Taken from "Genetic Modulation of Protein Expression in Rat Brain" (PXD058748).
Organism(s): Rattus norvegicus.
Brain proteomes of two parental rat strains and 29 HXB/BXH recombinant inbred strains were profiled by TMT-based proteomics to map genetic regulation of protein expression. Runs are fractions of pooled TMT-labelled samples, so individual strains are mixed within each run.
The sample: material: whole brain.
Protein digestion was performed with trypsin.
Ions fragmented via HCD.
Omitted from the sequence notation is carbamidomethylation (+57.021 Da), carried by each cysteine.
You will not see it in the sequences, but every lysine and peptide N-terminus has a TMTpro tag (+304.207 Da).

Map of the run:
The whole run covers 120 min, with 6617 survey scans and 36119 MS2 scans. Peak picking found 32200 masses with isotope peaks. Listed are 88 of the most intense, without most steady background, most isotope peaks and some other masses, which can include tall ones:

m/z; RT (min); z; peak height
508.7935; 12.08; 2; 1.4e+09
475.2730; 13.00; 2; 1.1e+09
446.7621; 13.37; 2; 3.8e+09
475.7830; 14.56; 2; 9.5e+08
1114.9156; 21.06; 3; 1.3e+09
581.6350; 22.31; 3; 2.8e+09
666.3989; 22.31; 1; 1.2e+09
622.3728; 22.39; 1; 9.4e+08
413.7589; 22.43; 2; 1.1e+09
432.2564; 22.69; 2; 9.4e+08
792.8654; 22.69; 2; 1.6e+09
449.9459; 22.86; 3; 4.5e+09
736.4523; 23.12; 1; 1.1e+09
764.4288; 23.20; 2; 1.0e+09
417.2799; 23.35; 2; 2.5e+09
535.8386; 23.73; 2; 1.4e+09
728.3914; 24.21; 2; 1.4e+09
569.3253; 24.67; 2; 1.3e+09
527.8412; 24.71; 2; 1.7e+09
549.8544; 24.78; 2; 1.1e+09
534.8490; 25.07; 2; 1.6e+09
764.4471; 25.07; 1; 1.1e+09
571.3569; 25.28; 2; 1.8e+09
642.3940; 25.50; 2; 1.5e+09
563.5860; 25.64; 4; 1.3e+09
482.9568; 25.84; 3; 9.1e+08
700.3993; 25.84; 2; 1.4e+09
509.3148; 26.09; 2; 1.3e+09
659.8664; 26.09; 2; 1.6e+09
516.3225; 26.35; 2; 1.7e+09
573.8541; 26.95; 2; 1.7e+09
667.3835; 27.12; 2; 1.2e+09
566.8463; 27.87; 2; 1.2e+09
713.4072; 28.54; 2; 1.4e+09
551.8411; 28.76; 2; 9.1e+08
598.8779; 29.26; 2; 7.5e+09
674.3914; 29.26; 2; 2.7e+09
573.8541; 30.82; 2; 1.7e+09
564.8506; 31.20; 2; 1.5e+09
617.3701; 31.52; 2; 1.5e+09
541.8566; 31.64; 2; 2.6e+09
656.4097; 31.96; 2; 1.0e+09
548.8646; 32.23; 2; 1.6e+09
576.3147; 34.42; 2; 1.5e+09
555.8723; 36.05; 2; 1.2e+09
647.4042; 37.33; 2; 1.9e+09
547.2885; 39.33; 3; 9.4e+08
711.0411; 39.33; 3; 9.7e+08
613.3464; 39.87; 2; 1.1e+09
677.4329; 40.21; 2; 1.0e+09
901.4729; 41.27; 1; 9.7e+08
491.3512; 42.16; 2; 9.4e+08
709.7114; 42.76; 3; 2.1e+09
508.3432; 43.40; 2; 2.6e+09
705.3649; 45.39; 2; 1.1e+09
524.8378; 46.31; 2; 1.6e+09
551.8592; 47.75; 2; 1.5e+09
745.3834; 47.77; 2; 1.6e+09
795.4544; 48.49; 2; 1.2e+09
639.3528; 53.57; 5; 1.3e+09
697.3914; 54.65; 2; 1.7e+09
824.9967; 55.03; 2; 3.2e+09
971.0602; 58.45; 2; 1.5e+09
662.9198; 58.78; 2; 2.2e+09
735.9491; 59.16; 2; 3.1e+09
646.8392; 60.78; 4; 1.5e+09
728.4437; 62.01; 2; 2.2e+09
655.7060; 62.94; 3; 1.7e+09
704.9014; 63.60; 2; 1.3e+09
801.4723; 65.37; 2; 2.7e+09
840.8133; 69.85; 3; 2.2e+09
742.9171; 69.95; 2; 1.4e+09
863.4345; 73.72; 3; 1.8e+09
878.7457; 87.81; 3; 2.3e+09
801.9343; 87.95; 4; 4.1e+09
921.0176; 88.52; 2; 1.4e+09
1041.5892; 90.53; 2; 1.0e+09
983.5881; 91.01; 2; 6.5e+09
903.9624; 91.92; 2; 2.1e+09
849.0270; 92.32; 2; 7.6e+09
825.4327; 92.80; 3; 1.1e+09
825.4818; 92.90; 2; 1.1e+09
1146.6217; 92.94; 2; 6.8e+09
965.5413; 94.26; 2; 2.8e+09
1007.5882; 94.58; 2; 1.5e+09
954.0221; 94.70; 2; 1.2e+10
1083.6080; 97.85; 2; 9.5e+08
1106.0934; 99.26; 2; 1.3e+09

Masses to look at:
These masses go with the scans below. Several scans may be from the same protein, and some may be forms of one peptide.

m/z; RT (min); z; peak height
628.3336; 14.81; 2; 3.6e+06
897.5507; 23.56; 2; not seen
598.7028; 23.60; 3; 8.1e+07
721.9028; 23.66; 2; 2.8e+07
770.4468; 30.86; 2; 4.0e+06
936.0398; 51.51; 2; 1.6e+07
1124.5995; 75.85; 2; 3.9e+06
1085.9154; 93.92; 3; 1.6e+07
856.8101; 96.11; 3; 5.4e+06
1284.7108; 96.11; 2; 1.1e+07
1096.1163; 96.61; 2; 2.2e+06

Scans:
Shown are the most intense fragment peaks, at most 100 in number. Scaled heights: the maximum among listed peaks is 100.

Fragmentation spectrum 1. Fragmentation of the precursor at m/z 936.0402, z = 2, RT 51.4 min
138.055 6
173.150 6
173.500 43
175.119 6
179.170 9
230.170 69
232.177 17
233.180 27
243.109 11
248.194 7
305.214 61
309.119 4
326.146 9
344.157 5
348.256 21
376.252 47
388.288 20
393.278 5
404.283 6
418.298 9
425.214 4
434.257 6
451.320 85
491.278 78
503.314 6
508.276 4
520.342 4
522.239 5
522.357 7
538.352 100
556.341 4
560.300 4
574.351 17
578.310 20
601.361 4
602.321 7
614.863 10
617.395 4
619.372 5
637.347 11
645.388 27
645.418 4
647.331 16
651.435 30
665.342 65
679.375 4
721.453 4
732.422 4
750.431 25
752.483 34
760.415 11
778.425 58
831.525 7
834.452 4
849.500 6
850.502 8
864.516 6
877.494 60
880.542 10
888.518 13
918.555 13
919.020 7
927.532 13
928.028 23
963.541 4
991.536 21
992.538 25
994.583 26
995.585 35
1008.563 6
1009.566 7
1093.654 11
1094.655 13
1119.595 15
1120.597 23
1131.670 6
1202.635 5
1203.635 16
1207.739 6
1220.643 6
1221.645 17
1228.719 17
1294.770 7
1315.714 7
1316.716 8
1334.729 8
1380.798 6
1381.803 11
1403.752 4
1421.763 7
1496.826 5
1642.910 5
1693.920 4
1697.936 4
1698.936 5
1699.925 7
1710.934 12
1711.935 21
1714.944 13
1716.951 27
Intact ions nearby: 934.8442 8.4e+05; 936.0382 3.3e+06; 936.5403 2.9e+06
Top candidate: ADSSLVNQTISK
Reliability: confident
Alternatives: none close
Peak labels:
y2: 538.35
y1: 451.32
b2: 491.28
b4: 665.34
whole tag: 305.21
b6: 877.49
b5: 778.43
b1: 376.25
y4: 752.48
y3: 651.44
y6: 994.58
b7 isotope: 992.54
a5: 750.43
parent-NH3++ isotope: 928.03
a1: 348.26
b7: 991.54
b3: 578.31
b4-H2O: 647.33
b8: 1119.60
parent-NH3++: 927.53
y7 isotope: 1094.66
internal NQ: 243.11
a4: 637.35
b5-H2O: 760.42
y7: 1093.65
y5: 880.54
internal NQT-H2O: 326.15
b10-H2O isotope: 1316.72
b10-H2O: 1315.71
b9: 1220.64
y10: 1380.80
a6: 849.50
internal NQT: 344.16
b9-H2O: 1202.64
b3-H2O: 560.30
y2-H2O: 520.34
a7: 963.54

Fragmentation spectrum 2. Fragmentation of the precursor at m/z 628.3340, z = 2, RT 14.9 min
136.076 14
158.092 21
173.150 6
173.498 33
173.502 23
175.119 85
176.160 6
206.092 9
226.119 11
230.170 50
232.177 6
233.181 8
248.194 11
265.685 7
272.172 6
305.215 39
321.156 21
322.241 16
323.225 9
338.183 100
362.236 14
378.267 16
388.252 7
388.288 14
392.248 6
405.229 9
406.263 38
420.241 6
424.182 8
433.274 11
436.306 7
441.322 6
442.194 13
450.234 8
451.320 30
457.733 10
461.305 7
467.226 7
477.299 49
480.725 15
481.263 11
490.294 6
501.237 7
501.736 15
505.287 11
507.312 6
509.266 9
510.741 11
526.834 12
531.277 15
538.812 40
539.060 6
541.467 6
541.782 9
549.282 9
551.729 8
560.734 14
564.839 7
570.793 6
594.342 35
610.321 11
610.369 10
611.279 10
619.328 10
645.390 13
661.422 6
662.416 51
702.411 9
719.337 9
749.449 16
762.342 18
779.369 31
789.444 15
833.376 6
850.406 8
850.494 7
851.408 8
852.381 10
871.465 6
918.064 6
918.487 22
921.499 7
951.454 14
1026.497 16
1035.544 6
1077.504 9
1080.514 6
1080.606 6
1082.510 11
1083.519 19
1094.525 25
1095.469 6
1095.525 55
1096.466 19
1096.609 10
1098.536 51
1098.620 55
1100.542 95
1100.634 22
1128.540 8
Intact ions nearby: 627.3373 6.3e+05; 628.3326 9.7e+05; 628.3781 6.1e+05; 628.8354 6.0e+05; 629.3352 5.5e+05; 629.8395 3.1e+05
Top candidate: TAPAGSEYR
Reliability: confident
Alternatives: none close
Peak labels:
y2: 338.18
y1: 175.12
b2: 477.30
whole tag: 305.22
b1: 406.26
y7: 779.37
b7: 918.49
y2-NH3: 321.16
y1-NH3: 158.09
y7-NH3: 762.34
a1: 378.27
b6: 789.44
Imm-Y: 136.08
b4: 645.39
internal PAGSE: 442.19
internal PAG: 226.12
y5: 611.28
parent-H2O++: 619.33
b5: 702.41
y8 isotope: 851.41
y8: 850.41
y3: 467.23
y8-NH3: 833.38

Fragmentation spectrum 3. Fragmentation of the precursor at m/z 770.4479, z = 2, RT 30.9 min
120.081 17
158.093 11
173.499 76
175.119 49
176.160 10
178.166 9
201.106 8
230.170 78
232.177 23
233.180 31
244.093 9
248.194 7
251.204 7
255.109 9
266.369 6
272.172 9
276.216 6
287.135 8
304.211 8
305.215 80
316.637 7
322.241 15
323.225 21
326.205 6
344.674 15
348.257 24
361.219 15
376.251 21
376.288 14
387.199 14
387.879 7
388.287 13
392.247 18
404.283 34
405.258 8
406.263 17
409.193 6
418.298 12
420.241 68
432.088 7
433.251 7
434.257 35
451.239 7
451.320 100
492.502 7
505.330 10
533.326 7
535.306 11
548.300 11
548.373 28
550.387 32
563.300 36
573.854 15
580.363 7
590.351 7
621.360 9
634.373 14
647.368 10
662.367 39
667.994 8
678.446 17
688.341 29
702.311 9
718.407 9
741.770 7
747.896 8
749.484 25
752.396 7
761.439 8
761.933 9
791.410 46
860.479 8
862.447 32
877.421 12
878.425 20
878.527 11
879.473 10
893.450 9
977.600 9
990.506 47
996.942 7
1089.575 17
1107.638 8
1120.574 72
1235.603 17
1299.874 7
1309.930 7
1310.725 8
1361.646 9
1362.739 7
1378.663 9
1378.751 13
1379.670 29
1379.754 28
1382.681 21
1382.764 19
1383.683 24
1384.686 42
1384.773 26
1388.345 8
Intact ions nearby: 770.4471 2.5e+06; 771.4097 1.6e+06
Top candidate: EEVEAQVK
Reliability: confident
Alternatives: none close
Peak labels:
y1: 451.32
whole tag: 305.22
b6: 990.51
b4: 791.41
b3: 662.37
b2: 563.30
b1: 434.26
b5: 862.45
y2: 550.39
y4: 749.48
a1: 406.26
y3: 678.45
b7: 1089.58
a3: 634.37
y5: 878.53
a2: 535.31
parent-NH3++: 761.93
y6: 977.60
parent-H2O++: 761.44
Further peaks fit a co-eluting peptide: DQVANSAFVER (2+), giving y1 175.12, b2 548.30, b3 647.37, b4 718.41, y8 893.45, y10 1120.57

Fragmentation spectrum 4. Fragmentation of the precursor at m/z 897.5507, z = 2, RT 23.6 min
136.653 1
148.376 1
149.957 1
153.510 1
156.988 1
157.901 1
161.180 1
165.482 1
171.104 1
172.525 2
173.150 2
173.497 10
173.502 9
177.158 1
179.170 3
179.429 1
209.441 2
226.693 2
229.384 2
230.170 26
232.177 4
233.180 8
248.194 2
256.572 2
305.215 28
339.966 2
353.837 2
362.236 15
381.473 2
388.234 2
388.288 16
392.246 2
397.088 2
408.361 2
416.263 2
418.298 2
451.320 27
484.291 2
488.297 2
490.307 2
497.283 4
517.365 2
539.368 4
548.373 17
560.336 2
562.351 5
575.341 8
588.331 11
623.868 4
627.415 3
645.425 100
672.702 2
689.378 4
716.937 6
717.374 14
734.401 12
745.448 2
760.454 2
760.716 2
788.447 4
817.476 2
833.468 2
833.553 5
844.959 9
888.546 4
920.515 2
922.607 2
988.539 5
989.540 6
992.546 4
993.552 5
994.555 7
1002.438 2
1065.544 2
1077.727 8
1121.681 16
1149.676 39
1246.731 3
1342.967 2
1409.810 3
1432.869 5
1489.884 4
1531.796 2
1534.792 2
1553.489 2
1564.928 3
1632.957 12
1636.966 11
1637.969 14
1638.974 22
Top candidate: GPEEKPPK
Reliability: confident
Alternatives: none close
Peak labels:
y3: 645.43
b5: 1149.68
whole tag: 305.22
y1: 451.32
y2: 548.37
a5: 1121.68
b1: 362.24
b4: 717.37
b3: 588.33
y4: 1077.73
b5++: 575.34
y7++: 716.94
y7: 1432.87
internal EK: 562.35
y4++: 539.37
internal PEEK: 788.45
parent-H2O++: 888.55
b6++: 623.87
a4: 689.38
y3-H2O: 627.42
b6: 1246.73
a3: 560.34

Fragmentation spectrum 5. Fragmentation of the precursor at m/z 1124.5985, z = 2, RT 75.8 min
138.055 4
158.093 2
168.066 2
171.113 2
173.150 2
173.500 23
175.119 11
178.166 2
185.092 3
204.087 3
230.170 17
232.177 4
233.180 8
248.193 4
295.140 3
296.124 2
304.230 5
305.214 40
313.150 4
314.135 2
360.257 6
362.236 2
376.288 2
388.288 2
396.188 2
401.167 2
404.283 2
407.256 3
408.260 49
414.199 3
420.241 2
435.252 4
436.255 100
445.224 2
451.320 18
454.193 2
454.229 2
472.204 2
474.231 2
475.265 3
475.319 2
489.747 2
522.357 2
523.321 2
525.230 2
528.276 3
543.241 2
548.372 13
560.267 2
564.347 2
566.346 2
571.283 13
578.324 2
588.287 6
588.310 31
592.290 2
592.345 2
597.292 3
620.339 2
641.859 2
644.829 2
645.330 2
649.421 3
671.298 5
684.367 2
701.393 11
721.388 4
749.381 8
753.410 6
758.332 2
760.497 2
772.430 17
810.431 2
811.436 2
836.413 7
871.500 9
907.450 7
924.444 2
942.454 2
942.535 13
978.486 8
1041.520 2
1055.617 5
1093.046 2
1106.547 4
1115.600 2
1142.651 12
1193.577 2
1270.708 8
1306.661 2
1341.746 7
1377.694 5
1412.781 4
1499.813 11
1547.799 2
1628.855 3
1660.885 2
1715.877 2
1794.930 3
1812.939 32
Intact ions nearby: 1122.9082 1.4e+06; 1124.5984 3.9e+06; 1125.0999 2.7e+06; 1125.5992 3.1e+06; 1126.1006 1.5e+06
Top candidate: MPSESAAQSLAVALPSQTR
Reliability: confident
Alternatives: none close
Peak labels:
b1: 436.26
a1: 408.26
whole tag: 305.21
y18: 1812.94
y5: 588.31
y7: 772.43
y5-NH3: 571.28
y9: 942.54
y11: 1142.65
y6: 701.39
y1: 175.12
y15: 1499.81
y8: 871.50
b4: 749.38
y12: 1270.71
b7: 978.49
y13: 1341.75
b5: 836.41
b6: 907.45
b11: 1377.69
y10: 1055.62
a4: 721.39
b8: 1106.55
y14: 1412.78
internal PSQ: 313.15
y18-H2O: 1794.93
y16: 1628.86
internal PSQ-H2O: 295.14
internal PS: 185.09
internal PSQT: 414.20
parent-H2O++: 1115.60
b10: 1306.66
b9: 1193.58
b14: 1660.89
internal PSE-H2O: 296.12
internal PSE: 314.14
y17: 1715.88
internal PSES: 401.17
internal PSESAA: 543.24
b3: 620.34
a3: 592.35
y6-NH3: 684.37
b13: 1547.80
y1-NH3: 158.09
y4-NH3: 474.23
internal PSESA: 472.20
internal AV: 171.11

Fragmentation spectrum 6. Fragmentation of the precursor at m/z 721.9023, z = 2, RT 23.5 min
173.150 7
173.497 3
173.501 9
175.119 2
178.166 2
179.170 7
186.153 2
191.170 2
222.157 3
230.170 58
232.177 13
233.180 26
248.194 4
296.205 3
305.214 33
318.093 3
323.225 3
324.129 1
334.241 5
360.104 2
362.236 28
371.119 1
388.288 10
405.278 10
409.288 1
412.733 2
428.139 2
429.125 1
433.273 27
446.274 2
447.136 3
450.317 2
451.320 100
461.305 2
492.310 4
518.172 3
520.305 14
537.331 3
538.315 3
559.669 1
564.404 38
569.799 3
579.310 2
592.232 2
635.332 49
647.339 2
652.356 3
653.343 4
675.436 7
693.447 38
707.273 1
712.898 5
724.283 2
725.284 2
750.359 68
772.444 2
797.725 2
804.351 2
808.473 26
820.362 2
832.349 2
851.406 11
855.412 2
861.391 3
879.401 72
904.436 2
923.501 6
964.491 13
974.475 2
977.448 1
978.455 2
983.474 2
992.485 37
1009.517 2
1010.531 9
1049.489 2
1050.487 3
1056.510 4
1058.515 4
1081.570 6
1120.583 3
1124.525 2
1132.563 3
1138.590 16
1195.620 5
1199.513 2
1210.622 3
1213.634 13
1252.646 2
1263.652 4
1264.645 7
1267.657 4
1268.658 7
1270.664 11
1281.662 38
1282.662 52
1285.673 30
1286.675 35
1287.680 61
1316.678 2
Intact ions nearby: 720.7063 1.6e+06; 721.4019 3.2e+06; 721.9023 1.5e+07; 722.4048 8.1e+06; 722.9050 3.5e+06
Top candidate: GASDDEIK
Reliability: confident
Alternatives: none close
Peak labels:
y1: 451.32
b6: 879.40
b5: 750.36
b4: 635.33
y3: 693.45
y2: 564.40
b7: 992.49
whole tag: 305.21
b1: 362.24
b2: 433.27
y4: 808.47
b3: 520.31
a7: 964.49
a6: 851.41
a2: 405.28
y6: 1010.53
y3-H2O: 675.44
y5: 923.50
y7: 1081.57
parent-H2O++: 712.90
a1: 334.24
a3: 492.31
internal SDD: 318.09
b6-H2O: 861.39
internal SDDE: 447.14
b7-H2O: 974.48
internal DDE: 360.10

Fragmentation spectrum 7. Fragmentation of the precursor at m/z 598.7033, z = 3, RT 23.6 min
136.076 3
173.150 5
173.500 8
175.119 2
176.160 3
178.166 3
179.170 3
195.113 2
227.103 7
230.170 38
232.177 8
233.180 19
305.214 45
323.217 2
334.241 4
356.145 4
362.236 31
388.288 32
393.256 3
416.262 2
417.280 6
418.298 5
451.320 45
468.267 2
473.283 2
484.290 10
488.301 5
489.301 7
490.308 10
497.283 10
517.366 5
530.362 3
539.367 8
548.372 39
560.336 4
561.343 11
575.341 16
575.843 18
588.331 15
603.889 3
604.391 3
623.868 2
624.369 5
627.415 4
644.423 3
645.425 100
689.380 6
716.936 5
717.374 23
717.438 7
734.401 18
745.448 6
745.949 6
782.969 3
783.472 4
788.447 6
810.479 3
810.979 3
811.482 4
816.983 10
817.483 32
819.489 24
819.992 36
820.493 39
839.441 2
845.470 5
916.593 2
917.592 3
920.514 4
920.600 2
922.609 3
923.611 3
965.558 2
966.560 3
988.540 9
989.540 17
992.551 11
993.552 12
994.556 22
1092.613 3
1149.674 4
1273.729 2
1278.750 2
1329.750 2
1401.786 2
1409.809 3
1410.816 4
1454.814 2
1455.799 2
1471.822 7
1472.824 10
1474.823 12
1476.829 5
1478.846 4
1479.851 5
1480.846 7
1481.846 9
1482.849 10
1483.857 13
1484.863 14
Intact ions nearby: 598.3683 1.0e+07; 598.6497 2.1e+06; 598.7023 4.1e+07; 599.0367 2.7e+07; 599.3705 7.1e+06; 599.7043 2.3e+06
The same neutral mass as scan 4, at another charge and at about the same time. The peaks in common include that scan's b5, b5++, b6++, y1, y2, y3, y4++ and y7++.
Top candidate: GPEEKPPK
Reliability: confident
Alternatives: none close
Peak labels:
y3: 645.43
y1: 451.32
whole tag: 305.21
y2: 548.37
b1: 362.24
b4: 717.37
b5++ isotope: 575.84
b5++: 575.34
b3: 588.33
y4++: 539.37
y7++ isotope: 717.44
a4: 689.38
internal PEEK: 788.45
y7++: 716.94
b5: 1149.67
a3: 560.34
y3-H2O: 627.42
a1: 334.24
internal PEE: 356.15
y5++ isotope: 604.39
y2-H2O: 530.36
y5++: 603.89
y3++: 323.22
b6++: 623.87

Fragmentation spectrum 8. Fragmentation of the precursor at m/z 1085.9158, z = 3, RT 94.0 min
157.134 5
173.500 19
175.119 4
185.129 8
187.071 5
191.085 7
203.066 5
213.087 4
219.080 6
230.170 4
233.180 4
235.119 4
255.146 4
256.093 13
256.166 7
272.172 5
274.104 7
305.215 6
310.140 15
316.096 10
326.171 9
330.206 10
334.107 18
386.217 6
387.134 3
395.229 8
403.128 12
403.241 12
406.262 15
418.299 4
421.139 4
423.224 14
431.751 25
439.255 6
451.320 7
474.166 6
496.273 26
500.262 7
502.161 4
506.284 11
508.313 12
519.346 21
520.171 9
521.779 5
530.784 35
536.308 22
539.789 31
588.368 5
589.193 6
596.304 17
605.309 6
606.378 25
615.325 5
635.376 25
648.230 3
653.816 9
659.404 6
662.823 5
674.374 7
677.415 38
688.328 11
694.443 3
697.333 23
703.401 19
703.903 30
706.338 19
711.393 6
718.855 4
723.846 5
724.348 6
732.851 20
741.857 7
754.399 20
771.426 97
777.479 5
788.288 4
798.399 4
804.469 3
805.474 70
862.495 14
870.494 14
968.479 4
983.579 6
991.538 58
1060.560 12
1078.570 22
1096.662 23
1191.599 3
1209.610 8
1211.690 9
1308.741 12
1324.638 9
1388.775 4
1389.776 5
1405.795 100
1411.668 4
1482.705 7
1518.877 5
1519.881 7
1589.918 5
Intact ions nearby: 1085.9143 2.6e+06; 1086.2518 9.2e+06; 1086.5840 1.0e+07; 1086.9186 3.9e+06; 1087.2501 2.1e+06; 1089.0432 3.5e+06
Top candidate: TLSAQGESMDSALAAIPPDLLVPPAPHPR
Reliability: confident
Alternatives: none close
Peak labels:
y13: 1405.80
y7: 771.43
b5: 805.47
b7: 991.54
b4: 677.42
y13++ isotope: 703.90
b3: 606.38
internal PPDLLV: 635.38
y10: 1096.66
internal PPDLL: 536.31
b8: 1078.57
b2: 519.35
y7-NH3: 754.40
y13++: 703.40
internal SMD: 334.11
b1: 406.26
internal PPD: 310.14
y8: 870.49
internal IPPD: 423.22
b6: 862.50
internal GES-H2O: 256.09
y12: 1308.74
b8-H2O: 1060.56
y4: 506.28
internal SMD-H2O: 316.10
y11: 1211.69
internal PDL: 326.17
b10: 1324.64
internal AL: 185.13
b9: 1209.61
y6: 674.37
internal PPAPH: 500.26
internal GES: 274.10
b12: 1482.71
y14 isotope: 1519.88
internal SM-CO: 191.09
internal ALA: 256.17
b4-H2O: 659.40
whole tag: 305.22
internal SM: 219.08
internal PDLL: 439.26
y9: 983.58
y7++: 386.22
y14: 1518.88
a5: 777.48
internal GE: 187.07
y15: 1589.92
internal DS: 203.07
y2: 272.17
y13-NH3 isotope: 1389.78
internal AL-CO: 157.13
b3-H2O: 588.37
internal SMDS: 421.14
y1: 175.12
internal PH: 235.12
internal PD: 213.09
y13-NH3: 1388.78
b11: 1411.67
y2-NH3: 255.15
b9-H2O: 1191.60

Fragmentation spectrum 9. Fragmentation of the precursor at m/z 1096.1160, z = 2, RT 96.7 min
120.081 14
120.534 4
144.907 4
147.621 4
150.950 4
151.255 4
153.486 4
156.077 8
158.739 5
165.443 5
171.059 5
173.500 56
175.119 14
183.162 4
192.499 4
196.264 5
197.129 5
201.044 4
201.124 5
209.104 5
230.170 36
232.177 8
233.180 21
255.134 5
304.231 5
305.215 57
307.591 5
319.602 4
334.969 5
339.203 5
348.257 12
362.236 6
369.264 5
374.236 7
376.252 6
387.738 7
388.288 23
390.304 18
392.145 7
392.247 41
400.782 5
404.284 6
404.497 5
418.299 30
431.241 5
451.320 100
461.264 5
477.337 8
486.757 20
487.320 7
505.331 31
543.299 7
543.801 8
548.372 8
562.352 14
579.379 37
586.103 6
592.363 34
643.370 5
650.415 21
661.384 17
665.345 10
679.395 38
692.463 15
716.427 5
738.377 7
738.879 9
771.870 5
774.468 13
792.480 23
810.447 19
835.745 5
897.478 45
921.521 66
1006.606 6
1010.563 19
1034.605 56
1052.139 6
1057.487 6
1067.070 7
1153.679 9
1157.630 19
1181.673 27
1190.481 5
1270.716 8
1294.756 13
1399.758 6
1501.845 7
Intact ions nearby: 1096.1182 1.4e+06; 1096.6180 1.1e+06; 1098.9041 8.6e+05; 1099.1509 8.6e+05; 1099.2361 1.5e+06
Top candidate: SLSSLELFLSCAQK
Reliability: confident
Alternatives: none close
Peak labels:
y1: 451.32
b6: 921.52
whole tag: 305.22
b7: 1034.61
y5: 897.48
b1: 392.25
b4: 679.40
y2: 579.38
b3: 592.36
b2: 505.33
b8: 1181.67
b5: 792.48
y3: 650.42
y4: 810.45
y7: 1157.63
y6: 1010.56
b4-H2O: 661.38
y2-NH3: 562.35
Imm-F: 120.08
b9: 1294.76
b5-H2O: 774.47
a8: 1153.68
y8: 1270.72
a2: 477.34
b2-H2O: 487.32
y9: 1399.76
a7: 1006.61
internal LS: 201.12

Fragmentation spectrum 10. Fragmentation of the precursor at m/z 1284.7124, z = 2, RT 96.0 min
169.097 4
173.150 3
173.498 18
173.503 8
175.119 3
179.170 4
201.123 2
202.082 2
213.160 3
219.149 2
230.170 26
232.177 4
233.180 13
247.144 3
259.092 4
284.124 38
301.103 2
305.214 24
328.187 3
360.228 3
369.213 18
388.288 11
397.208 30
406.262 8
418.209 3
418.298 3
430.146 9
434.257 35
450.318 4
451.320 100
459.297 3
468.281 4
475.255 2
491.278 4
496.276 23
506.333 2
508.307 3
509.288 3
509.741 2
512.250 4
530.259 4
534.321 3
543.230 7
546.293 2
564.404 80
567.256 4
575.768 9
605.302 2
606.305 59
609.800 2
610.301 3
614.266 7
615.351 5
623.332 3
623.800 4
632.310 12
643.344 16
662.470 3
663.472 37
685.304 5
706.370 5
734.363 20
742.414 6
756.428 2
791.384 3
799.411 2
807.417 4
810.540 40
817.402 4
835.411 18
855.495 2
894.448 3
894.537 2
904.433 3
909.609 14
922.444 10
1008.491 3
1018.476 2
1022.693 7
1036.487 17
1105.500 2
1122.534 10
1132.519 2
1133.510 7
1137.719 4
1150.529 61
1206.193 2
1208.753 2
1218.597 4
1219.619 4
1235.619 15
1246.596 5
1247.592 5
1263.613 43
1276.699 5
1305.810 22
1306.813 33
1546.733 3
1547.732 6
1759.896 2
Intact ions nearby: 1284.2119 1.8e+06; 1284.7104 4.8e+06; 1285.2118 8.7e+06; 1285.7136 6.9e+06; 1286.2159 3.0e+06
Top candidate: EGDQTSNNIPADIVFVLK
Reliability: confident
Alternatives: none close
Peak labels:
y1: 451.32
y2: 564.40
b8: 1150.53
b3: 606.31
b9: 1263.61
y4: 810.54
internal PAD: 284.12
y3: 663.47
b1: 434.26
y9 isotope: 1306.81
internal IPAD: 397.21
whole tag: 305.21
internal PADIV: 496.28
y9: 1305.81
b4: 734.36
b5: 835.41
b7: 1036.49
internal PADIVF: 643.34
a9: 1235.62
y5: 909.61
b6: 922.44
a8: 1122.53
a1: 406.26
y6: 1022.69
b8-NH3: 1133.51
a4: 706.37
b9-NH3 isotope: 1247.59
b9-NH3: 1246.60
b2: 491.28
b5-H2O: 817.40
y7: 1137.72
a5: 807.42
internal PA: 169.10
internal DIV: 328.19
internal VF: 247.14
internal IVF: 360.23
a6: 894.45
a7: 1008.49
b12: 1546.73
b6-H2O: 904.43
internal IV: 213.16
internal IVFV: 459.30
internal VF-CO: 219.15
internal DIVF: 475.26
b7-H2O: 1018.48
internal SN: 202.08
b8-H2O: 1132.52
y8: 1208.75

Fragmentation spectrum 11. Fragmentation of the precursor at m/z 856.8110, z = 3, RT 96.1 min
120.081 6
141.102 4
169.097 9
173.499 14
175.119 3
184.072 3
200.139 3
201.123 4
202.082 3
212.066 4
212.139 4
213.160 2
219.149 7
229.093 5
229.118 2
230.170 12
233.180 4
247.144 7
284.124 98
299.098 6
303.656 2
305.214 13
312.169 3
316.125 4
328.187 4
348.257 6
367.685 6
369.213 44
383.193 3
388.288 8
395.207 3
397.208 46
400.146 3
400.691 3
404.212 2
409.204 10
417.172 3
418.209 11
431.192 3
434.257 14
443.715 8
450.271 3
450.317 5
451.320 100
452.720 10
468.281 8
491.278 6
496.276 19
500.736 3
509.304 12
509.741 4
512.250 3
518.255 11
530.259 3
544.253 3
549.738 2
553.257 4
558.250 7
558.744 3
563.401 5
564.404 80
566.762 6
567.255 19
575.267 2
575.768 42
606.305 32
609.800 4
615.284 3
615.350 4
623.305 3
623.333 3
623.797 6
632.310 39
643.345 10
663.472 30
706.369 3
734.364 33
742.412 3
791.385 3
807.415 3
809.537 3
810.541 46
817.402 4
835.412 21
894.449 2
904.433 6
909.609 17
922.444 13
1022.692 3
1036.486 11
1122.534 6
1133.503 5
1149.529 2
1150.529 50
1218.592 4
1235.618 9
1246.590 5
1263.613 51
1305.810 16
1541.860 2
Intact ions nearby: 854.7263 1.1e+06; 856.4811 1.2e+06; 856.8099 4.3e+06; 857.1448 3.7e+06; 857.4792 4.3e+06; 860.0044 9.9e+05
The same neutral mass as scan 10, at another charge and at about the same time. The peaks in common include scan 10's b9, y1, y2, y3, y4, y5, y6 and y9.
Top candidate: EGDQTSNNIPADIVFVLK
Reliability: confident
Alternatives: none close
Peak labels:
y1: 451.32
internal PAD: 284.12
y2: 564.40
b9: 1263.61
b8: 1150.53
y4: 810.54
internal IPAD: 397.21
b4: 734.36
b3: 606.31
y3: 663.47
b5: 835.41
internal PADIV: 496.28
y5: 909.61
y9: 1305.81
b1: 434.26
b6: 922.44
whole tag: 305.21
b7: 1036.49
internal PADIVF: 643.35
a9: 1235.62
internal PA: 169.10
internal VF-CO: 219.15
internal VF: 247.14
b6-H2O: 904.43
Imm-F: 120.08
a8: 1122.53
b2: 491.28
b9-NH3: 1246.59
internal NN: 229.09
b8-NH3: 1133.50
internal PA-CO: 141.10
internal DI-CO: 201.12
b5-H2O: 817.40
internal SNN: 316.13
internal DIV: 328.19
internal SN-H2O: 184.07
internal SN: 202.08
a4: 706.37
y6: 1022.69
internal TSNN: 417.17
a5: 807.42
internal IV: 213.16
internal DI: 229.12
a6: 894.45

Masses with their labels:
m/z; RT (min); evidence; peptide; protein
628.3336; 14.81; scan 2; TAPAGSEYR; Plrg1
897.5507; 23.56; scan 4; GPEEKPPK; Psip1
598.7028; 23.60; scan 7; GPEEKPPK; Psip1
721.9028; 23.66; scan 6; GASDDEIK; DnaJ (Hsp40) homolog, subfamily B, member 1 (Predicted), isoform CRA_a (A6IYD8)
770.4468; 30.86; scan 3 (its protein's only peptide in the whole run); EEVEAQVK; Unkl (rests on one peptide)
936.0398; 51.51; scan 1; ADSSLVNQTISK; Ccdc91
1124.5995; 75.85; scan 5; MPSESAAQSLAVALPSQTR; Plrg1
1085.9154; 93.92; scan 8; TLSAQGESMDSALAAIPPDLLVPPAPHPR; Rimbp2
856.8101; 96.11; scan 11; EGDQTSNNIPADIVFVLK; DnaJ (Hsp40) homolog, subfamily B, member 1 (Predicted), isoform CRA_a (A6IYD8)
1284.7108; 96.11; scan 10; EGDQTSNNIPADIVFVLK; DnaJ (Hsp40) homolog, subfamily B, member 1 (Predicted), isoform CRA_a (A6IYD8)
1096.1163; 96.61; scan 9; SLSSLELFLSCAQK; Ccdc91

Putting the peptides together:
- Scans 1 and 9: 2 peptides of Coiled-coil domain-containing protein 91 (Ccdc91, Q6AY97). These scans cover residues 77-88 and 415-428 of its 442 residues.
- Scans 2 and 5: 2 peptides of Pleiotropic regulator 1 (Plrg1, Q9WUC8). These scans cover residues 117-135 and 141-149 of its 514 residues.
- Scans 6, 10 and 11: 2 peptides of DnaJ (Hsp40) homolog, subfamily B, member 1 (Predicted), isoform CRA_a (Dnajb1_predicted, A6IYD8). These scans cover residues 14-21 and 223-240 of its 371 residues.